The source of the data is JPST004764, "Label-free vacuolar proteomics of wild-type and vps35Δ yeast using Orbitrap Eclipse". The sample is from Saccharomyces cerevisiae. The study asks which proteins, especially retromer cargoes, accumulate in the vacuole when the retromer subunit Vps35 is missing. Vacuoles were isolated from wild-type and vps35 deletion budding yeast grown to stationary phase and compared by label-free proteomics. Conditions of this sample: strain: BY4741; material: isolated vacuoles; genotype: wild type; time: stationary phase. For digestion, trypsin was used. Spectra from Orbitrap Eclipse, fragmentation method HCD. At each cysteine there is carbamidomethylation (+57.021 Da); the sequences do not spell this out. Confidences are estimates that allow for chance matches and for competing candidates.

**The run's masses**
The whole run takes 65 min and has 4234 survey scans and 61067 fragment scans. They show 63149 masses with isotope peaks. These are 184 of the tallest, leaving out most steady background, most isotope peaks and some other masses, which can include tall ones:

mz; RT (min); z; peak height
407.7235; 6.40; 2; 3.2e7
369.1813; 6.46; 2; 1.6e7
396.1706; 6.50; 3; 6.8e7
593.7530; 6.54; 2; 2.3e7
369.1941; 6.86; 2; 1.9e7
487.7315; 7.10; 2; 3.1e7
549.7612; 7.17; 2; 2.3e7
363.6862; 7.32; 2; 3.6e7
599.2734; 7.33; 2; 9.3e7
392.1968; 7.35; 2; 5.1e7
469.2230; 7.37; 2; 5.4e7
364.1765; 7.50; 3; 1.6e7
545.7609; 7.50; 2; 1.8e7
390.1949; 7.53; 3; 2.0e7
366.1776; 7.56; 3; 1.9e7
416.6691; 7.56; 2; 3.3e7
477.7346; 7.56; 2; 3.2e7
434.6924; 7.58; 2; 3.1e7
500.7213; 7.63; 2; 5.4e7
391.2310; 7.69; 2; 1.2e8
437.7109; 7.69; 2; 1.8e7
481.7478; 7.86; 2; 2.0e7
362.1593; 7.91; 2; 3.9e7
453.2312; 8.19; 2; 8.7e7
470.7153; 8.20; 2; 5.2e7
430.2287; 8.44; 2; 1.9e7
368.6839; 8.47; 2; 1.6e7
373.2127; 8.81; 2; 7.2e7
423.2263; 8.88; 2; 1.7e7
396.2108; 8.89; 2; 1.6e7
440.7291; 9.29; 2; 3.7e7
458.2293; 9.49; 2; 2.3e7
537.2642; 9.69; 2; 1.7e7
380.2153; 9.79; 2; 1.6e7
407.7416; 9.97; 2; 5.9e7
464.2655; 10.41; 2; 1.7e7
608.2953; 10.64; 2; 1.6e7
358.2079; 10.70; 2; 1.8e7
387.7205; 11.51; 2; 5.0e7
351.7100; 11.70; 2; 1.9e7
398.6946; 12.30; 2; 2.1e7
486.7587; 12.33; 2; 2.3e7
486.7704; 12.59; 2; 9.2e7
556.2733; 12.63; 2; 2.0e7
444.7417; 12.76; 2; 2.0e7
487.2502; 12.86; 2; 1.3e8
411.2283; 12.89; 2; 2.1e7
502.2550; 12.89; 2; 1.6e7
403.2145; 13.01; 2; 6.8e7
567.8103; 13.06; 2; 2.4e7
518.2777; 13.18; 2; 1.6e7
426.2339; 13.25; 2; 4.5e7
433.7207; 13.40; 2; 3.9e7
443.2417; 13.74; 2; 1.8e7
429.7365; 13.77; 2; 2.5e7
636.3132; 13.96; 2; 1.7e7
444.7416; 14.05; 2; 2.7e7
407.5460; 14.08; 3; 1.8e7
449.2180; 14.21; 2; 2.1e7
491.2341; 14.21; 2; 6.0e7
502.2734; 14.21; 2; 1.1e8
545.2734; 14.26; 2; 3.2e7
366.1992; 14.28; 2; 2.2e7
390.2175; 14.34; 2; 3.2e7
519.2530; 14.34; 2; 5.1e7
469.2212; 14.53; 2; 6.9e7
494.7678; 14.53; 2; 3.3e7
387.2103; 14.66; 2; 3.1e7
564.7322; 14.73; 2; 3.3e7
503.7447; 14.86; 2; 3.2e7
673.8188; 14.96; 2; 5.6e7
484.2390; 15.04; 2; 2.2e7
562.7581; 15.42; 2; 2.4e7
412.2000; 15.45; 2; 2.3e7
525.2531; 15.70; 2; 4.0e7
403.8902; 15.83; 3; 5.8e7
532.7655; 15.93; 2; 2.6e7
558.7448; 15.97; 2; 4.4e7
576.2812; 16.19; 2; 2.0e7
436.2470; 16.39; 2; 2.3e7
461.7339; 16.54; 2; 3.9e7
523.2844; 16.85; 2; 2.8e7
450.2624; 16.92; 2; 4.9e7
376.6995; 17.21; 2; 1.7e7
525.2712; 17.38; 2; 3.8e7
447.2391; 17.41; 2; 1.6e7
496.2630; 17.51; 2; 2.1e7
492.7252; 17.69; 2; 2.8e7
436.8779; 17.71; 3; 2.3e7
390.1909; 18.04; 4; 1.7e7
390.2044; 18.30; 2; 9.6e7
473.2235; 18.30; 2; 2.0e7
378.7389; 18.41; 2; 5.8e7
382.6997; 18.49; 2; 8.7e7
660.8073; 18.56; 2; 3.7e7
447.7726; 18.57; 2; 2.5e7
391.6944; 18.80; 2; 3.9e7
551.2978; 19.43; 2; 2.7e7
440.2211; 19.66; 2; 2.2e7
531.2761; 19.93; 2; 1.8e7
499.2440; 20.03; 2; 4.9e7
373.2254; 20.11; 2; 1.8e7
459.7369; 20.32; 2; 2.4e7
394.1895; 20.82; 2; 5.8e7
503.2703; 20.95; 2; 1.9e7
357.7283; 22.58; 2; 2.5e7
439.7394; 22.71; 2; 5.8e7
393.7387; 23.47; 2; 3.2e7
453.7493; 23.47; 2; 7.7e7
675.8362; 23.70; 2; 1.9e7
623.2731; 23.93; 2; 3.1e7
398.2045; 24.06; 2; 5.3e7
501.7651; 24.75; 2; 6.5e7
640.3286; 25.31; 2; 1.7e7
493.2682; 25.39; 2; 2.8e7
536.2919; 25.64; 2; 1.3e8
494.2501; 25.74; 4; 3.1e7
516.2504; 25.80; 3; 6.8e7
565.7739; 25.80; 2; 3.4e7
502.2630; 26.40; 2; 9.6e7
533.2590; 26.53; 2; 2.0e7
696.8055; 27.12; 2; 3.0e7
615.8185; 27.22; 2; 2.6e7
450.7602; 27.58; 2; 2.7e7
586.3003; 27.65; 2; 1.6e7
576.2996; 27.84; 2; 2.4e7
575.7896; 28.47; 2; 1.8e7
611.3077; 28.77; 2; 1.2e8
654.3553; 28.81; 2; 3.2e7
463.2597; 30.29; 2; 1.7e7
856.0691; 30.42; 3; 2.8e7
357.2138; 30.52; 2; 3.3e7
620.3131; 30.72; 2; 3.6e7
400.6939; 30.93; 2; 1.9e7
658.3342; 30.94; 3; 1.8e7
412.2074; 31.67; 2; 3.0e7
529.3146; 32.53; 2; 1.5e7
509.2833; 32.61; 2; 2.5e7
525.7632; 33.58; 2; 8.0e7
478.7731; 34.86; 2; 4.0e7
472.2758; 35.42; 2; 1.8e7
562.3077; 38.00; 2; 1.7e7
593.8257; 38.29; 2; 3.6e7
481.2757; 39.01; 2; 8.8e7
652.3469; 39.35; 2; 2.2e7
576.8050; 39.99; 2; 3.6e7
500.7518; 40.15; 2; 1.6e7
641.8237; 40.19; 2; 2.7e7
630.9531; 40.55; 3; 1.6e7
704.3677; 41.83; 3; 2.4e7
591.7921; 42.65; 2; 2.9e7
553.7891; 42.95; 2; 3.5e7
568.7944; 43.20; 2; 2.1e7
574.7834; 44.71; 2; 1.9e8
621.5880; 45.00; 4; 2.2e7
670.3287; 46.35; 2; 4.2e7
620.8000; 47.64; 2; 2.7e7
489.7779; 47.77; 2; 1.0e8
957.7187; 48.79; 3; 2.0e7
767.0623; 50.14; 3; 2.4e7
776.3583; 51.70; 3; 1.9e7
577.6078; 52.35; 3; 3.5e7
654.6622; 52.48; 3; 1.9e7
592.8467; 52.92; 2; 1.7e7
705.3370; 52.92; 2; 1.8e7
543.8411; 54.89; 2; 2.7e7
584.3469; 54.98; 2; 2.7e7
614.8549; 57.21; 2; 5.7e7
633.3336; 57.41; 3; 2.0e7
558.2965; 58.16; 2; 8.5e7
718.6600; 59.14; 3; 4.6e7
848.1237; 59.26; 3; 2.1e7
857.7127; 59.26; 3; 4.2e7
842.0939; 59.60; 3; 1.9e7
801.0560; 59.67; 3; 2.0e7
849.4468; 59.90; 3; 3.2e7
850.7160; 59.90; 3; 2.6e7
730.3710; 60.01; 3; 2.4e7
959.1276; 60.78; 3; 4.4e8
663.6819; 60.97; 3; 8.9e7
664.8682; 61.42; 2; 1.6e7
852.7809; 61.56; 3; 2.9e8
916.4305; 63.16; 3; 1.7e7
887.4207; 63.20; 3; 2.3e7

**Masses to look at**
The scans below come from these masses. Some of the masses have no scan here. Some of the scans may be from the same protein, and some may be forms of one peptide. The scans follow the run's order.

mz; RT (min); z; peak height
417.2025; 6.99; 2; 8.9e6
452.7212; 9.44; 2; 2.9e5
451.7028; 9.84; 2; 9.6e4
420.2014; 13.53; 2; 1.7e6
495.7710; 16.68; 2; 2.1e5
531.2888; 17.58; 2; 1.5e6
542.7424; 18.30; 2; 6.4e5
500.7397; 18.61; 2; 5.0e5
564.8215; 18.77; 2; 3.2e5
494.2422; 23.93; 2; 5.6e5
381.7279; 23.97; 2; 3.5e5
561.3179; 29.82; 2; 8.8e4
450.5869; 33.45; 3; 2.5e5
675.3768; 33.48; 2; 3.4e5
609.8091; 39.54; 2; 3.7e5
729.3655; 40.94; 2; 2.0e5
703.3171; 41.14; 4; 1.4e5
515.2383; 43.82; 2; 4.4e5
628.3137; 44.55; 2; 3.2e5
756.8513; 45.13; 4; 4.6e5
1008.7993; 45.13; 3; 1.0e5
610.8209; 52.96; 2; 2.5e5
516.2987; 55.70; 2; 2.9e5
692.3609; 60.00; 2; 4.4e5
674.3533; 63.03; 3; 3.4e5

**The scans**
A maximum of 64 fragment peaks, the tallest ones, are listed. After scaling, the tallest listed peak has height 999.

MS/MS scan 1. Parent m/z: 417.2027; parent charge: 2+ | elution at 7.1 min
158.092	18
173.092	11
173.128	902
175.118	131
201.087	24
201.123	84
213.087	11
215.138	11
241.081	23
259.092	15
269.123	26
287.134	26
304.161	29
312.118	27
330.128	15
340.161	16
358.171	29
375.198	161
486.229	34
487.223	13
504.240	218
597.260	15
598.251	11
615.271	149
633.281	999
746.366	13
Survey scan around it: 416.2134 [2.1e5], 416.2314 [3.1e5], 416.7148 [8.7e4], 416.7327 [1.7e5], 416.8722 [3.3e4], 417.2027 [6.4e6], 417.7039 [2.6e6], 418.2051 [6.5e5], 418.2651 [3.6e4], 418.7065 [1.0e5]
First choice: SIEEAER
Match confidence: secure, 99%
Protein: SRP-independent targeting protein 3 (PHO88, P38264)
Assignments:
- y1-NH3, 158.092
- int EA-CO, 173.092
- a2, 173.128
- y1, 175.118
- int EA, 201.087
- b2, 201.123
- int EE-H2O, 241.081
- int EE, 259.092
- y2-NH3, 287.134
- y2, 304.161
- int EEA-H2O, 312.118
- int EEA, 330.128
- y3-NH3, 358.171
- y3, 375.198
- y4-H2O, 486.229
- y4, 504.240
- y5-H2O, 615.271
- y5, 633.281
- y6, 746.366

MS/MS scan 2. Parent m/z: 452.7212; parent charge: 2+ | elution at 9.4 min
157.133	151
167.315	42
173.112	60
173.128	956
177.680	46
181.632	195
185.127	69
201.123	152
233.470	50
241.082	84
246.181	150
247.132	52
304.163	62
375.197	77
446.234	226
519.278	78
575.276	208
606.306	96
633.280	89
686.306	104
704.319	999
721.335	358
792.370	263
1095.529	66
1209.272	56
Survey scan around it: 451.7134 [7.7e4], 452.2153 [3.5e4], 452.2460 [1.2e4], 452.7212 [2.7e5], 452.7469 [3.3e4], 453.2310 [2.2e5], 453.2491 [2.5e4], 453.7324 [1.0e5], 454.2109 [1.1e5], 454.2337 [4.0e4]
Relative to scan 1, this peptide measures about 71.04 Da heavier. Recurring here: that scan's b2. Moved by the same mass: scan 1's y2 to 375.197 (y3 here), y3 to 446.234 (y4 here), y4 to 575.276 (y5 here), y5 to 704.319 (y6 here).
First choice: SIEEAERA
Match confidence: secure, 99%
Protein: SRP-independent targeting protein 3 (PHO88, P38264)
Assignments:
- a2, 173.128
- b2, 201.123
- y3, 375.197
- y4, 446.234
- y5, 575.276
- y6-H2O, 686.306
- y6, 704.319

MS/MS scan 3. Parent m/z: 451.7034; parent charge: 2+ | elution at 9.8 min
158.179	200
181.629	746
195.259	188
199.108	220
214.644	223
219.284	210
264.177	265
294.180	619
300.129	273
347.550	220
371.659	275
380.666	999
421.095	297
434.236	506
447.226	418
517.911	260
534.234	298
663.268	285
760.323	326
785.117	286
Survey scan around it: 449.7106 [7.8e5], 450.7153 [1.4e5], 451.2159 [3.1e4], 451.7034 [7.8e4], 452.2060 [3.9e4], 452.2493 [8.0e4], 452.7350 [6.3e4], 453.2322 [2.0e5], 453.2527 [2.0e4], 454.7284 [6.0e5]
First choice: AAPESFHGS
Match confidence: secure, 99%
Protein: Target of rapamycin complex 1 subunit TCO89 (TCO89, Q08921)
Assignments:
- y3, 300.129
- y7-H2O++, 371.659
- y7++, 380.666
- y5, 534.234
- y6, 663.268
- y7, 760.323

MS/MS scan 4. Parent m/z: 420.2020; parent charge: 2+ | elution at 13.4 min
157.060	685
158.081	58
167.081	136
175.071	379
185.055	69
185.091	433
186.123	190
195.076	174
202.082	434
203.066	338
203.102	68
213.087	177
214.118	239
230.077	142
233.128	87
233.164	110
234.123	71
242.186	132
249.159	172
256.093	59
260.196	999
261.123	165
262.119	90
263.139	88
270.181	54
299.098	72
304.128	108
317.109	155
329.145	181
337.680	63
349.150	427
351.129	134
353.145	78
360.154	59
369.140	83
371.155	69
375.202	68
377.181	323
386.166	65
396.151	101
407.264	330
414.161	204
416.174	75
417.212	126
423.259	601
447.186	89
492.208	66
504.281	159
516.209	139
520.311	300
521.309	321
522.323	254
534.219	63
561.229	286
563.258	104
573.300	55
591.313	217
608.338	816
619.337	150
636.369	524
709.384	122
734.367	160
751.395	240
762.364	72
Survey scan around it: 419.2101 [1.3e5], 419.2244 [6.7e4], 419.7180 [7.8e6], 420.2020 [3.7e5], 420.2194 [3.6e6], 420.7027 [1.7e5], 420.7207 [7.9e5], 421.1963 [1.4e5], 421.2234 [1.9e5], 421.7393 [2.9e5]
First choice: DGM(+15.99)PYIK
Match confidence: probable, 90%
Protein: 3-keto-steroid reductase ERG27 (ERG27, Q12452)
Assignments:
- y2-H2O, 242.186
- b3-CH4SO, 256.093
- y2, 260.196
- b4-CH4SO, 353.145
- y3, 423.259
- b5-CH4SO, 516.209
- y4, 520.311

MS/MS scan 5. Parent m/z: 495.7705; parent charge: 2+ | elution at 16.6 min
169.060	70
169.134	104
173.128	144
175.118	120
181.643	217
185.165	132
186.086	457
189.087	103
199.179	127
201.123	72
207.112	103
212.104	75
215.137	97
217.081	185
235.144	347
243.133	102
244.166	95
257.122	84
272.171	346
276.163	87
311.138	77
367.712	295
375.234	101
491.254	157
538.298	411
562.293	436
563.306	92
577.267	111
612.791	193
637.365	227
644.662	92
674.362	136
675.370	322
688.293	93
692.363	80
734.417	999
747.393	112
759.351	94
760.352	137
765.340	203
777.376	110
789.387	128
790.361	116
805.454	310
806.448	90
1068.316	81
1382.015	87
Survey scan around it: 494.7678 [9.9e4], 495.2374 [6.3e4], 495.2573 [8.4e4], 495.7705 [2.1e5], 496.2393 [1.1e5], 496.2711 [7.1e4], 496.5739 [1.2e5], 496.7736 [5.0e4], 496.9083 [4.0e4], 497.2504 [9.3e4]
First choice: ANAPVYVTR
Match confidence: secure, 99%
Protein: 3-keto-steroid reductase ERG27 (ERG27, Q12452)
Assignments:
- b2-NH3, 169.060
- y1, 175.118
- b2, 186.086
- b3, 257.122
- y2, 276.163
- y6++, 367.712
- y3, 375.234
- y4, 538.298
- y5, 637.365
- y6, 734.417
- y7, 805.454

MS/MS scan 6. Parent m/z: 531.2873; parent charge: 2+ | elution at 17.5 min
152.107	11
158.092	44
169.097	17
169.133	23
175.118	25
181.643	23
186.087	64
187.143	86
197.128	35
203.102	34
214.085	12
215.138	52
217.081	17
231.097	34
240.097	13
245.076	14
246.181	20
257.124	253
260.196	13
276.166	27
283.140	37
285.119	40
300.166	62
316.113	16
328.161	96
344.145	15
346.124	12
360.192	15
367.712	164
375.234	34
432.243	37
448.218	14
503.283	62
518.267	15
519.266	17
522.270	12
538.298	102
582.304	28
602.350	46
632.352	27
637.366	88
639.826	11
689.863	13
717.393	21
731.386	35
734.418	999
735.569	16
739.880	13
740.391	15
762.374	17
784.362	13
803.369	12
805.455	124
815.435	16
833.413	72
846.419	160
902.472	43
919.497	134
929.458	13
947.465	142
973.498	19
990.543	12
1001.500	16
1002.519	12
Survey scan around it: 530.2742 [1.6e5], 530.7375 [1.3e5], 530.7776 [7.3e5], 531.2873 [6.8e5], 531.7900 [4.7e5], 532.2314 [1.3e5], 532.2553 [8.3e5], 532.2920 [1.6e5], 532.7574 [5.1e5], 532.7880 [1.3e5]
Relative to scan 5, the neutral mass is about 71.03 Da heavier. Shared peaks include scan 5's y1, y2, y3, y4, y5, y6, y6++ and y7. Shifted by that mass: scan 5's b2 to 257.124 (b3 here), b3 to 328.161 (b4 here).
First choice: AANAPVYVTR
Match confidence: secure, 99%
Protein: 3-keto-steroid reductase ERG27 (ERG27, Q12452)
Assignments:
- y1-NH3, 158.092
- int AP, 169.097
- int PV-CO, 169.133
- y1, 175.118
- int AN, 186.087
- int PV, 197.128
- b3-NH3, 240.097
- b3, 257.124
- y2, 276.166
- int NAP, 283.140
- a4, 300.166
- b4, 328.161
- int PVY, 360.192
- y6++, 367.712
- y3, 375.234
- y4, 538.298
- y5, 637.366
- y6-NH3, 717.393
- y6, 734.418
- y7, 805.455
- y8-NH3, 902.472
- y8, 919.497
- y9, 990.543

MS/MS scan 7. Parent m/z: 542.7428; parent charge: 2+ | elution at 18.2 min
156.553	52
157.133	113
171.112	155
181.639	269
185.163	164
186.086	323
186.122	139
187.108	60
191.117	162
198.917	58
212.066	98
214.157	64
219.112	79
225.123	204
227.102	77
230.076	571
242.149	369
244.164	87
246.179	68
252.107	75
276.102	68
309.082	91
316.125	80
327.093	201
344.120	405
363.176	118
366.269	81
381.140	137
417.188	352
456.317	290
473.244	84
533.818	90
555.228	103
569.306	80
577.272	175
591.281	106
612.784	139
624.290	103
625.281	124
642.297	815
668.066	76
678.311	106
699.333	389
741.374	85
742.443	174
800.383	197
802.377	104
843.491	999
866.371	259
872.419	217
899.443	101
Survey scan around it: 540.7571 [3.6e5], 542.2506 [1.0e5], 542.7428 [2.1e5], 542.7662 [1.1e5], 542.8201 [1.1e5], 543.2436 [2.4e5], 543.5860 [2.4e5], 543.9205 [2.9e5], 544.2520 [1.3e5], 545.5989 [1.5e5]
First choice: DNNVPQHNF
Match confidence: secure, 98%
Protein: Target of rapamycin complex 1 subunit TCO89 (TCO89, Q08921)
Assignments:
- b2-H2O, 212.066
- b2, 230.076
- a3, 316.125
- b3-NH3, 327.093
- b3, 344.120
- int PQH, 363.176
- y3, 417.188
- y5-NH3, 625.281
- y5, 642.297
- y6, 741.374

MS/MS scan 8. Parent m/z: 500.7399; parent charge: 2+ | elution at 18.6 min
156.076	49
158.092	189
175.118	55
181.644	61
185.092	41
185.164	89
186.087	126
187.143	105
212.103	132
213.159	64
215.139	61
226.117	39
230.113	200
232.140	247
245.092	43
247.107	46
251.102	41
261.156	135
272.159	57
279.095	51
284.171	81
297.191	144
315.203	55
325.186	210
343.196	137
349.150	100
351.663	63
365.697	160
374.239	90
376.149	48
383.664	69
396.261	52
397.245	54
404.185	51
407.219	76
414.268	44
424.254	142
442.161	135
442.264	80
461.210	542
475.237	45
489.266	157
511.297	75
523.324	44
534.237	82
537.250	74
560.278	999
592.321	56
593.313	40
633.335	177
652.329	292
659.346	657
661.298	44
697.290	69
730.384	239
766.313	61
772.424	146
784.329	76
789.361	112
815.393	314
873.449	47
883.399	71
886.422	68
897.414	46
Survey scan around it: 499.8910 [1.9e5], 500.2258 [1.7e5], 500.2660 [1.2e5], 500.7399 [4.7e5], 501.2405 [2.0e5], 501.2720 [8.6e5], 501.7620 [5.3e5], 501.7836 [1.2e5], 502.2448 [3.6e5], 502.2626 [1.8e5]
First choice: NAYYDINK
Match confidence: secure, 99%
Protein: 3-keto-steroid reductase ERG27 (ERG27, Q12452)
Assignments:
- a2, 158.092
- b2, 186.087
- y2, 261.156
- b3, 349.150
- y3, 374.239
- y4, 489.266
- y5, 652.329
- y6, 815.393
- y7, 886.422

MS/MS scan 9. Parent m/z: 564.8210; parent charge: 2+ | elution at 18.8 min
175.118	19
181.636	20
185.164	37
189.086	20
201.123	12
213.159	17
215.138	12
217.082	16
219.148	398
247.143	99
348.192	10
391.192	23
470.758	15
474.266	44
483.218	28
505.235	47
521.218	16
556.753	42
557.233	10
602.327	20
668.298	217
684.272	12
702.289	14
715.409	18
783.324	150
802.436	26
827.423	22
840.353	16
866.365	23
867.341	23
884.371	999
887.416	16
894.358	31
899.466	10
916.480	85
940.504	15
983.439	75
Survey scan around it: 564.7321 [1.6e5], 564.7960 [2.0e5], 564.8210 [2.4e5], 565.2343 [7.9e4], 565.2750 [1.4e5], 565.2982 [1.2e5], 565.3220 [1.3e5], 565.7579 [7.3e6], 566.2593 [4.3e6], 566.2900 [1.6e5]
First choice: VINSLQPTTR
Match confidence: probable, 90%
Protein: Target of rapamycin complex 1 subunit TCO89 (TCO89, Q08921)
Assignments:
- y1, 175.118
- a2, 185.164
- b2, 213.159
- y4, 474.266
- y5, 602.327
- y6, 715.409
- y7, 802.436
- y8-NH3, 899.466
- y8, 916.480
Probable co-eluting peptide: FVTDYNSER [z=2] - b2 247.143, b3 348.192, y3 391.192, y4 505.235, y5 668.298, y6 783.324, y7 884.371, y8 983.439

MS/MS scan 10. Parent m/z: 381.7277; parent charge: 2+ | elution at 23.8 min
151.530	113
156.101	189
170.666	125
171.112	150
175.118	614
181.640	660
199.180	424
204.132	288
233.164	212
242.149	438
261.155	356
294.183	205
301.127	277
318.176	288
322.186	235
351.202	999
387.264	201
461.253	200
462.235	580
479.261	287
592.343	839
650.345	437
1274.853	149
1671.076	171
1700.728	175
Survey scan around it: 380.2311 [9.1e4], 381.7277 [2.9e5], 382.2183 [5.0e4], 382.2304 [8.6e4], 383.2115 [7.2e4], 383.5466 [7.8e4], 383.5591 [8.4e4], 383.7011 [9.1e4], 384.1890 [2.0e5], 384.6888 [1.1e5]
First choice: AVLQFGK
Match confidence: secure, 98%
Protein: Nucleus-vacuole junction protein 1 (NVJ1, P38881)
Assignments:
- b2, 171.112
- y2, 204.132
- y3, 351.202
- y4-NH3, 462.235
- y4, 479.261
- y5, 592.343

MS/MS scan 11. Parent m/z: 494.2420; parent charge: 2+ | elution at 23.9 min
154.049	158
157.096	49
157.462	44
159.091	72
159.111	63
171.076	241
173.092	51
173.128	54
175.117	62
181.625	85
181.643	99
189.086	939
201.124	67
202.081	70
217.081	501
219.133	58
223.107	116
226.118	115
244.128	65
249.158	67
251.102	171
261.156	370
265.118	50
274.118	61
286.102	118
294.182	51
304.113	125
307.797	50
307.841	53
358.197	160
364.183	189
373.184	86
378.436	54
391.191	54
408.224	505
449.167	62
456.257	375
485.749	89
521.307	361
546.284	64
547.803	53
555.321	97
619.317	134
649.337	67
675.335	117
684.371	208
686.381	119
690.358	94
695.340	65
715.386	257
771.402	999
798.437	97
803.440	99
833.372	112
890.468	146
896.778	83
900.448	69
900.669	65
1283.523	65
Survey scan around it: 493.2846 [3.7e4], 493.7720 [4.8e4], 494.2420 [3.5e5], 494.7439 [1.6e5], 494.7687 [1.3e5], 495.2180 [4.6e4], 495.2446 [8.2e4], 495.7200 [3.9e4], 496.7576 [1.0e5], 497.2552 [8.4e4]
First choice: SESYLFNK
Match confidence: secure, 99%
Protein: Target of rapamycin complex 1 subunit TCO89 (TCO89, Q08921)
Assignments:
- a2, 189.086
- b2, 217.081
- int SY-CO, 223.107
- y2-NH3, 244.128
- int SY, 251.102
- y2, 261.156
- b3-H2O, 286.102
- b3, 304.113
- int SYL, 364.183
- y3, 408.224
- b4-H2O, 449.167
- y4, 521.307
- y5, 684.371
- y6, 771.402
- y7, 900.448

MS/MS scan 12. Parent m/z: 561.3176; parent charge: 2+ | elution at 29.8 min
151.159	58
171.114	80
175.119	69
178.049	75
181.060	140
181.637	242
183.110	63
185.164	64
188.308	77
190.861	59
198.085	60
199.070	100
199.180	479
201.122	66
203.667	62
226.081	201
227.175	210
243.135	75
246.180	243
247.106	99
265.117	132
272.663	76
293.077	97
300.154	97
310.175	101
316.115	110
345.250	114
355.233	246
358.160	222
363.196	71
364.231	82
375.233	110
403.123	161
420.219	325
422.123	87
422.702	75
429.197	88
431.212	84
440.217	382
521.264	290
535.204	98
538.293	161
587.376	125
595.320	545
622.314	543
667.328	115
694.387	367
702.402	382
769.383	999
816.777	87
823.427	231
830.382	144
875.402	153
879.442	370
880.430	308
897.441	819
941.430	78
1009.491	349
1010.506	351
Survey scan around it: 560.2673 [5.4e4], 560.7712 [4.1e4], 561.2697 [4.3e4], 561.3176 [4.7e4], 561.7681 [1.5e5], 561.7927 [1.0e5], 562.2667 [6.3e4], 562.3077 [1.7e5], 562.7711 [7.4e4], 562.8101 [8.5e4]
First choice: LGKEVGYSIR
Match confidence: secure, 99%
Protein: Pre-mRNA-splicing factor ATP-dependent RNA helicase PRP16 (PRP16, P15938)
Assignments:
- b2, 171.114
- y1, 175.119
- y3, 375.233
- y4-NH3, 521.264
- y4, 538.293
- y5, 595.320
- y6, 694.387
- y7, 823.427

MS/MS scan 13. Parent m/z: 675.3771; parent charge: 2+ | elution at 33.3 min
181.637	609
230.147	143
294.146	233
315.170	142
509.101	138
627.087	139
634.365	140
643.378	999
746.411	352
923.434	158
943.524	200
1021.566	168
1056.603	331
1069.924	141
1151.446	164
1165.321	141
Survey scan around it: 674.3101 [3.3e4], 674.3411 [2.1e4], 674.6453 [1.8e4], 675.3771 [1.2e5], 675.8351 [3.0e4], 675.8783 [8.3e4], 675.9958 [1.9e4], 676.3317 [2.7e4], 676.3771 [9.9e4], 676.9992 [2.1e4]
First choice: GIGTFKPELIM(+15.99)K
Match confidence: probable, 85%
Protein: V-type proton ATPase subunit c' (VMA11, P32842)
Assignments:
- y2-CH4SO, 230.147
- y2, 294.146
- p-CH4SO++, 643.378
- y6, 746.411
- b9, 943.524
- y8, 1021.566
- b10, 1056.603

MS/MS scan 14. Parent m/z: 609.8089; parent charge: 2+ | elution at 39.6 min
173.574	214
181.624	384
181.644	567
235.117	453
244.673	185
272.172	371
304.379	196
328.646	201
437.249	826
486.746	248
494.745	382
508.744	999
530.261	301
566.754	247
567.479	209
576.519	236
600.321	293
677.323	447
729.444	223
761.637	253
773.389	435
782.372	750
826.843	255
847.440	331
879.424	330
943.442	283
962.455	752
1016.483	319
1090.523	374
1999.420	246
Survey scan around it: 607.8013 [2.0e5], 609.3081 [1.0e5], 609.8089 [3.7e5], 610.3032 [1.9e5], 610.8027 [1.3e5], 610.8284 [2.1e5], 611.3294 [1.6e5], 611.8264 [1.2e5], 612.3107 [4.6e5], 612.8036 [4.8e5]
First choice: KFDDLYPHLA
Match confidence: secure, 99%
Protein: Target of rapamycin complex 1 subunit TCO89 (TCO89, Q08921)
Assignments:
- y4, 437.249
- b8++, 508.744
- b6, 782.372
- b7, 879.424
- y8, 943.442
- b8, 1016.483
- y9, 1090.523

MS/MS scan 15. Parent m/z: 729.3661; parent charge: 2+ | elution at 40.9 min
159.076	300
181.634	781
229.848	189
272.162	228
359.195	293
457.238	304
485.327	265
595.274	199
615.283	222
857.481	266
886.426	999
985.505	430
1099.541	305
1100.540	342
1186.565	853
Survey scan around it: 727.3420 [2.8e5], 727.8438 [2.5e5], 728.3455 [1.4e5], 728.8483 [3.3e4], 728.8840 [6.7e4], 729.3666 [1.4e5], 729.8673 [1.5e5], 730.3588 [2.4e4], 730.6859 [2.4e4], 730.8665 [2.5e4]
First choice: SALSNVNSDIYFK
Match confidence: secure, 99%
Protein: 26S proteasome regulatory subunit 6B homolog (RPT3, P33298)
Assignments:
- b2, 159.076
- b3, 272.162
- b4, 359.195
- y3, 457.238
- y7, 886.426
- y8, 985.505
- y9, 1099.541
- y9 13C, 1100.540
- y10, 1186.565

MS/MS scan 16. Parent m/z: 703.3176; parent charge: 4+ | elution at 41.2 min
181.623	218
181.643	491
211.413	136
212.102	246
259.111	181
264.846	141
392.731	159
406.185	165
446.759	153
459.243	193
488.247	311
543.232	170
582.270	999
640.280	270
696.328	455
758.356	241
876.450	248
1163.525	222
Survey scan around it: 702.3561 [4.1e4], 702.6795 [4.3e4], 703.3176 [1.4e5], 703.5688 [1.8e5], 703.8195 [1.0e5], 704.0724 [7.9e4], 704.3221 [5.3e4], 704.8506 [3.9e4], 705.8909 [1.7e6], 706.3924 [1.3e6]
First choice: SNPNDFQEPNYLLDPGNHPSDHFR
Match confidence: uncertain, 60%
Protein: Dihydrosphingosine 1-phosphate phosphatase LCB3 (LCB3, P47013), if the peptide is right
Assignments:
- int NP, 212.102
- int PGNH, 406.185
- y3, 459.243
- int PNYL, 488.247
- y10++, 582.270
- y12++, 696.328
- y6, 758.356
- y10, 1163.525

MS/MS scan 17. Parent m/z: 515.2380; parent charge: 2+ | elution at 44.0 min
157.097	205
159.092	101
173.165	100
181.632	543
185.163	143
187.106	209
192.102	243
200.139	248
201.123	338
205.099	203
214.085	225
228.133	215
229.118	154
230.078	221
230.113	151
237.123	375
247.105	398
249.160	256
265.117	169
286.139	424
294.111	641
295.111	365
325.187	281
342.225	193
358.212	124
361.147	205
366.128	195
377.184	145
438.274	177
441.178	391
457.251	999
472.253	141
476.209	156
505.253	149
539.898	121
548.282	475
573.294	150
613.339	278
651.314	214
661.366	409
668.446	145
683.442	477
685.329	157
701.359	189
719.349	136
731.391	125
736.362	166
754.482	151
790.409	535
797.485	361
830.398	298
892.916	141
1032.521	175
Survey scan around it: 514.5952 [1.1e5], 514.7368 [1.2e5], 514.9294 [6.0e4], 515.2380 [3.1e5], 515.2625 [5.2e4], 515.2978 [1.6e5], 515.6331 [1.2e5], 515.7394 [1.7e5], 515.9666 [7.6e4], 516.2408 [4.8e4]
First choice: YTNPLFM(+15.99)Q
Match confidence: secure, 99%
Protein: SRP-independent targeting protein 3 (PHO88, P38264)
Assignments:
- y2-CH4SO, 230.113
- a2, 237.123
- b2-H2O, 247.105
- b2, 265.117
- y2, 294.111
- int NPL, 325.187
- int PLF, 358.212
- b3-H2O, 361.147
- y3, 441.178
- int NPLF, 472.253
- b4, 476.209
- y5, 651.314
- y6-CH4SO, 701.359
- b6, 736.362

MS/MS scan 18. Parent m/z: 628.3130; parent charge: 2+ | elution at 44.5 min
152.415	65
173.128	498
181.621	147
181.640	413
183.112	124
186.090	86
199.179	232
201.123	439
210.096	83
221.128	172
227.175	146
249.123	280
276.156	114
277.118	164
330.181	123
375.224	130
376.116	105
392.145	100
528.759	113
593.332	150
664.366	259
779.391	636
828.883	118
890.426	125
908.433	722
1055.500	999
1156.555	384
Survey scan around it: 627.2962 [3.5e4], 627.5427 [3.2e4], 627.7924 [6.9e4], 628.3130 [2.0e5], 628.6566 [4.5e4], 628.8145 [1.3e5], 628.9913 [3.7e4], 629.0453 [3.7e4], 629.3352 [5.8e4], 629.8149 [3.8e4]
First choice: VTFEDAFAVEK
Match confidence: secure, 99%
Protein: Probable dolichyl-phosphate-mannose--protein mannosyltransferase 7 (PMT7, Q06644)
Assignments:
- a2, 173.128
- b2-H2O, 183.112
- b2, 201.123
- int TF-CO, 221.128
- int TF, 249.123
- y2, 276.156
- int FE, 277.118
- b3-H2O, 330.181
- y3, 375.224
- int FED, 392.145
- y5, 593.332
- y6, 664.366
- y7, 779.391
- y8-H2O, 890.426
- y8, 908.433
- y9, 1055.500
- y10, 1156.555

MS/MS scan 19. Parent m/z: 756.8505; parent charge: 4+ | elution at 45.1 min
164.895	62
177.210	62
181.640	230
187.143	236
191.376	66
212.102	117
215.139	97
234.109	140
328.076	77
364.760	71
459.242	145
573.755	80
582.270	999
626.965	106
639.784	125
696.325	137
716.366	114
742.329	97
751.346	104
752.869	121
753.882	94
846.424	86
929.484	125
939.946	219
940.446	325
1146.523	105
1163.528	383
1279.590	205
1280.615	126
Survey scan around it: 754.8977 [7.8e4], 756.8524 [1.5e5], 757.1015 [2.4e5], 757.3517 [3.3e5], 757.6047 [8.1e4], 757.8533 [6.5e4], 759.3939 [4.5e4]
First choice: TLSNPNDFQEPNYLLDPGNHPSDHFR
Match confidence: probable, 90%
Protein: Dihydrosphingosine 1-phosphate phosphatase LCB3 (LCB3, P47013)
Assignments:
- a2, 187.143
- int NP, 212.102
- b2, 215.139
- y3, 459.242
- y10-NH3++, 573.755
- y10++, 582.270
- y16+++, 626.965
- y11++, 639.784
- y12++, 696.325
- b7, 742.329
- y13++, 752.869
- y16++, 939.946
- y16++ 13C, 940.446
- y10, 1163.528

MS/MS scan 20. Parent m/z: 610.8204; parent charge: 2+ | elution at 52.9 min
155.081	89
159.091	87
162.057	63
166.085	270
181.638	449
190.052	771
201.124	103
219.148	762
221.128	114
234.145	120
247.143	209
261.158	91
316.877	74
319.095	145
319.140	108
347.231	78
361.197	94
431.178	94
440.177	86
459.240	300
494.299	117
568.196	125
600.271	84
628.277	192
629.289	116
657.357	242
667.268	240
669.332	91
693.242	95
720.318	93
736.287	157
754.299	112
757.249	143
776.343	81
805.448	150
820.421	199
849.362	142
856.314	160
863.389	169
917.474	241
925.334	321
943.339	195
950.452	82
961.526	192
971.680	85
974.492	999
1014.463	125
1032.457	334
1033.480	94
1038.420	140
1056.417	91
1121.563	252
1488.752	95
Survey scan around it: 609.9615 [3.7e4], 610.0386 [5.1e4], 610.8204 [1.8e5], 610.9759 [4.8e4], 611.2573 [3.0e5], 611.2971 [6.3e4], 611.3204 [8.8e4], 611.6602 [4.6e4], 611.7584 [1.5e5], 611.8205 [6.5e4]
First choice: VFGPYYFISK
Match confidence: secure, 99%
Protein: 3-keto-steroid reductase ERG27 (ERG27, Q12452)
Assignments:
- a2, 219.148
- y2, 234.145
- b2, 247.143
- y3, 347.231
- y7++, 459.240
- y4, 494.299
- y5, 657.357
- y6, 820.421
- y7, 917.474
- y8, 974.492
- y9, 1121.563

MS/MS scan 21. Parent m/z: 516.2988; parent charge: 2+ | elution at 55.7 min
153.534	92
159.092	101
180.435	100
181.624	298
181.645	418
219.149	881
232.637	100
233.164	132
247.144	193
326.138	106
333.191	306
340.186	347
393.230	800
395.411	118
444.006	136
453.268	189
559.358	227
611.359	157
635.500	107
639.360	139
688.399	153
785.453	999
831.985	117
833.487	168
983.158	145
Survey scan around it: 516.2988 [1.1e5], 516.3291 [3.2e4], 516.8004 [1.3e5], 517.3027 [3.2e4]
First choice: VFPELIWK
Match confidence: secure, 99%
Protein: Alkaline ceramidase YPC1 (YPC1, P38298)
Assignments:
- Imm-W, 159.092
- a2, 219.149
- b2, 247.144
- y2, 333.191
- int PEL, 340.186
- y6++, 393.230
- int PELI, 453.268
- y4, 559.358
- y5, 688.399
- y6, 785.453

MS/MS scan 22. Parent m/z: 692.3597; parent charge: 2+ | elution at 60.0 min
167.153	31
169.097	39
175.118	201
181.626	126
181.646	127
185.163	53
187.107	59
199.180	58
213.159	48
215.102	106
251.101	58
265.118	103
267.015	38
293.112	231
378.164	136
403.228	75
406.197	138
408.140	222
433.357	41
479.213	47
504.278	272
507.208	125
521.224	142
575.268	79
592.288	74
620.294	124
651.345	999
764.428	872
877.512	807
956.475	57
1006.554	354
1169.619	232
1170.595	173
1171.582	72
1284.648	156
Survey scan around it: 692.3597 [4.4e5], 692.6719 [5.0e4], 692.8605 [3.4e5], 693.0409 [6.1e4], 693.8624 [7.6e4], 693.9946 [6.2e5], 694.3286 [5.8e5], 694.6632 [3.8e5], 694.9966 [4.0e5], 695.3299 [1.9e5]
First choice: VDYELIFTIDR
Match confidence: secure, 99%
Protein: Nucleus-vacuole junction protein 1 (NVJ1, P38881)
Assignments:
- y1, 175.118
- a2, 187.107
- b2, 215.102
- int YE-CO, 265.118
- int YE, 293.112
- b3, 378.164
- y3, 403.228
- int YEL, 406.197
- int DYE, 408.140
- a4, 479.213
- y4, 504.278
- b4, 507.208
- int DYEL, 521.224
- b5, 620.294
- y5, 651.345
- y6, 764.428
- y7, 877.512
- y8, 1006.554
- y9, 1169.619
- y10, 1284.648

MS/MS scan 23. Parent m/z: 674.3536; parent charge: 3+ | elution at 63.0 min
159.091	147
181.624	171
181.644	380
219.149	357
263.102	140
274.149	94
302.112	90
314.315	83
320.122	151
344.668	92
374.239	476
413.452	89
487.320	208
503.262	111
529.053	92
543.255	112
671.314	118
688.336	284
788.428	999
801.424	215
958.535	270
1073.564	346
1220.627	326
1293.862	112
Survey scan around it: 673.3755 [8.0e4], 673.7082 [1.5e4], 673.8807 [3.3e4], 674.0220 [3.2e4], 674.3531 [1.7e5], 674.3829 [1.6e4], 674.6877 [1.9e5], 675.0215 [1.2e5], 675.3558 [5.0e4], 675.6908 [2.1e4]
First choice: FVNAAQGIFDGIDWIGAVK
Match confidence: probable, 90%
Protein: 3-keto-steroid reductase ERG27 (ERG27, Q12452)
Assignments:
- Imm-W, 159.091
- a2, 219.149
- int FD, 263.102
- int DW, 302.112
- int FDG, 320.122
- y4, 374.239
- y5, 487.320
- b5, 503.262
- b7-NH3, 671.314
- b7, 688.336
- y7, 788.428
- b8, 801.424
- y9, 958.535
- y10, 1073.564
- y11, 1220.627

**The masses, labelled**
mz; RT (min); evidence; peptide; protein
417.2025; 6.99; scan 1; SIEEAER; PHO88
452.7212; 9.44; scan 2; SIEEAERA; PHO88
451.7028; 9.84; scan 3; AAPESFHGS; TCO89
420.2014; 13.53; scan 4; DGM(+15.99)PYIK; ERG27
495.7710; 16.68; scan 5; ANAPVYVTR; ERG27
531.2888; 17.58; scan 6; AANAPVYVTR; ERG27
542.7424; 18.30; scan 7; DNNVPQHNF; TCO89
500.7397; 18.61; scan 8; NAYYDINK; ERG27
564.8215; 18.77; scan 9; VINSLQPTTR; TCO89
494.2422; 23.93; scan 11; SESYLFNK; TCO89
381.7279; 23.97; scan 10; AVLQFGK; NVJ1
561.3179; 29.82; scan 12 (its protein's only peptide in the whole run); LGKEVGYSIR; PRP16 (rests on one peptide)
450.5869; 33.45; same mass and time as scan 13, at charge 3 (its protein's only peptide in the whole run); GIGTFKPELIM(+15.99)K; VMA11 (rests on one peptide)
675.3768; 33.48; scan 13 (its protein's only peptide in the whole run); GIGTFKPELIM(+15.99)K; VMA11 (rests on one peptide)
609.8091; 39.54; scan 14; KFDDLYPHLA; TCO89
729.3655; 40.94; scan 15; SALSNVNSDIYFK; RPT3
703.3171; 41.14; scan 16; SNPNDFQEPNYLLDPGNHPSDHFR (uncertain); LCB3, if the peptide is right
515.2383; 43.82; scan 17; YTNPLFM(+15.99)Q; PHO88
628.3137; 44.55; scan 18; VTFEDAFAVEK; PMT7
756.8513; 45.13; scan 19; TLSNPNDFQEPNYLLDPGNHPSDHFR; LCB3
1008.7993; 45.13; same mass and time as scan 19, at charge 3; TLSNPNDFQEPNYLLDPGNHPSDHFR; LCB3
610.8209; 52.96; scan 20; VFGPYYFISK; ERG27
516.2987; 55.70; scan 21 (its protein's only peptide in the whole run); VFPELIWK; YPC1 (rests on one peptide)
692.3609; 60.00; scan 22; VDYELIFTIDR; NVJ1
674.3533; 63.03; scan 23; FVNAAQGIFDGIDWIGAVK; ERG27

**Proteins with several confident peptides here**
- Scans 1, 2 and 17: 3 peptides of SRP-independent targeting protein 3 (PHO88, P38264). These scans cover residues 115-122 and 173-180 of its 188 residues.
- Scans 3, 7, 9, 11 and 14: 5 peptides of Target of rapamycin complex 1 subunit TCO89 (TCO89, Q08921). These scans cover residues 486-494, 508-516, 697-706, 720-727 and 771-780 of its 799 residues.
- Scans 4, 5, 6, 8, 20 and 23: 6 peptides of 3-keto-steroid reductase ERG27 (ERG27, Q12452). These scans cover residues 84-91, 100-118, 154-163, 274-283 and 303-309 of its 347 residues.
- Scans 10 and 22: 2 peptides of Nucleus-vacuole junction protein 1 (NVJ1, P38881). These scans cover residues 42-52 and 147-153 of its 321 residues.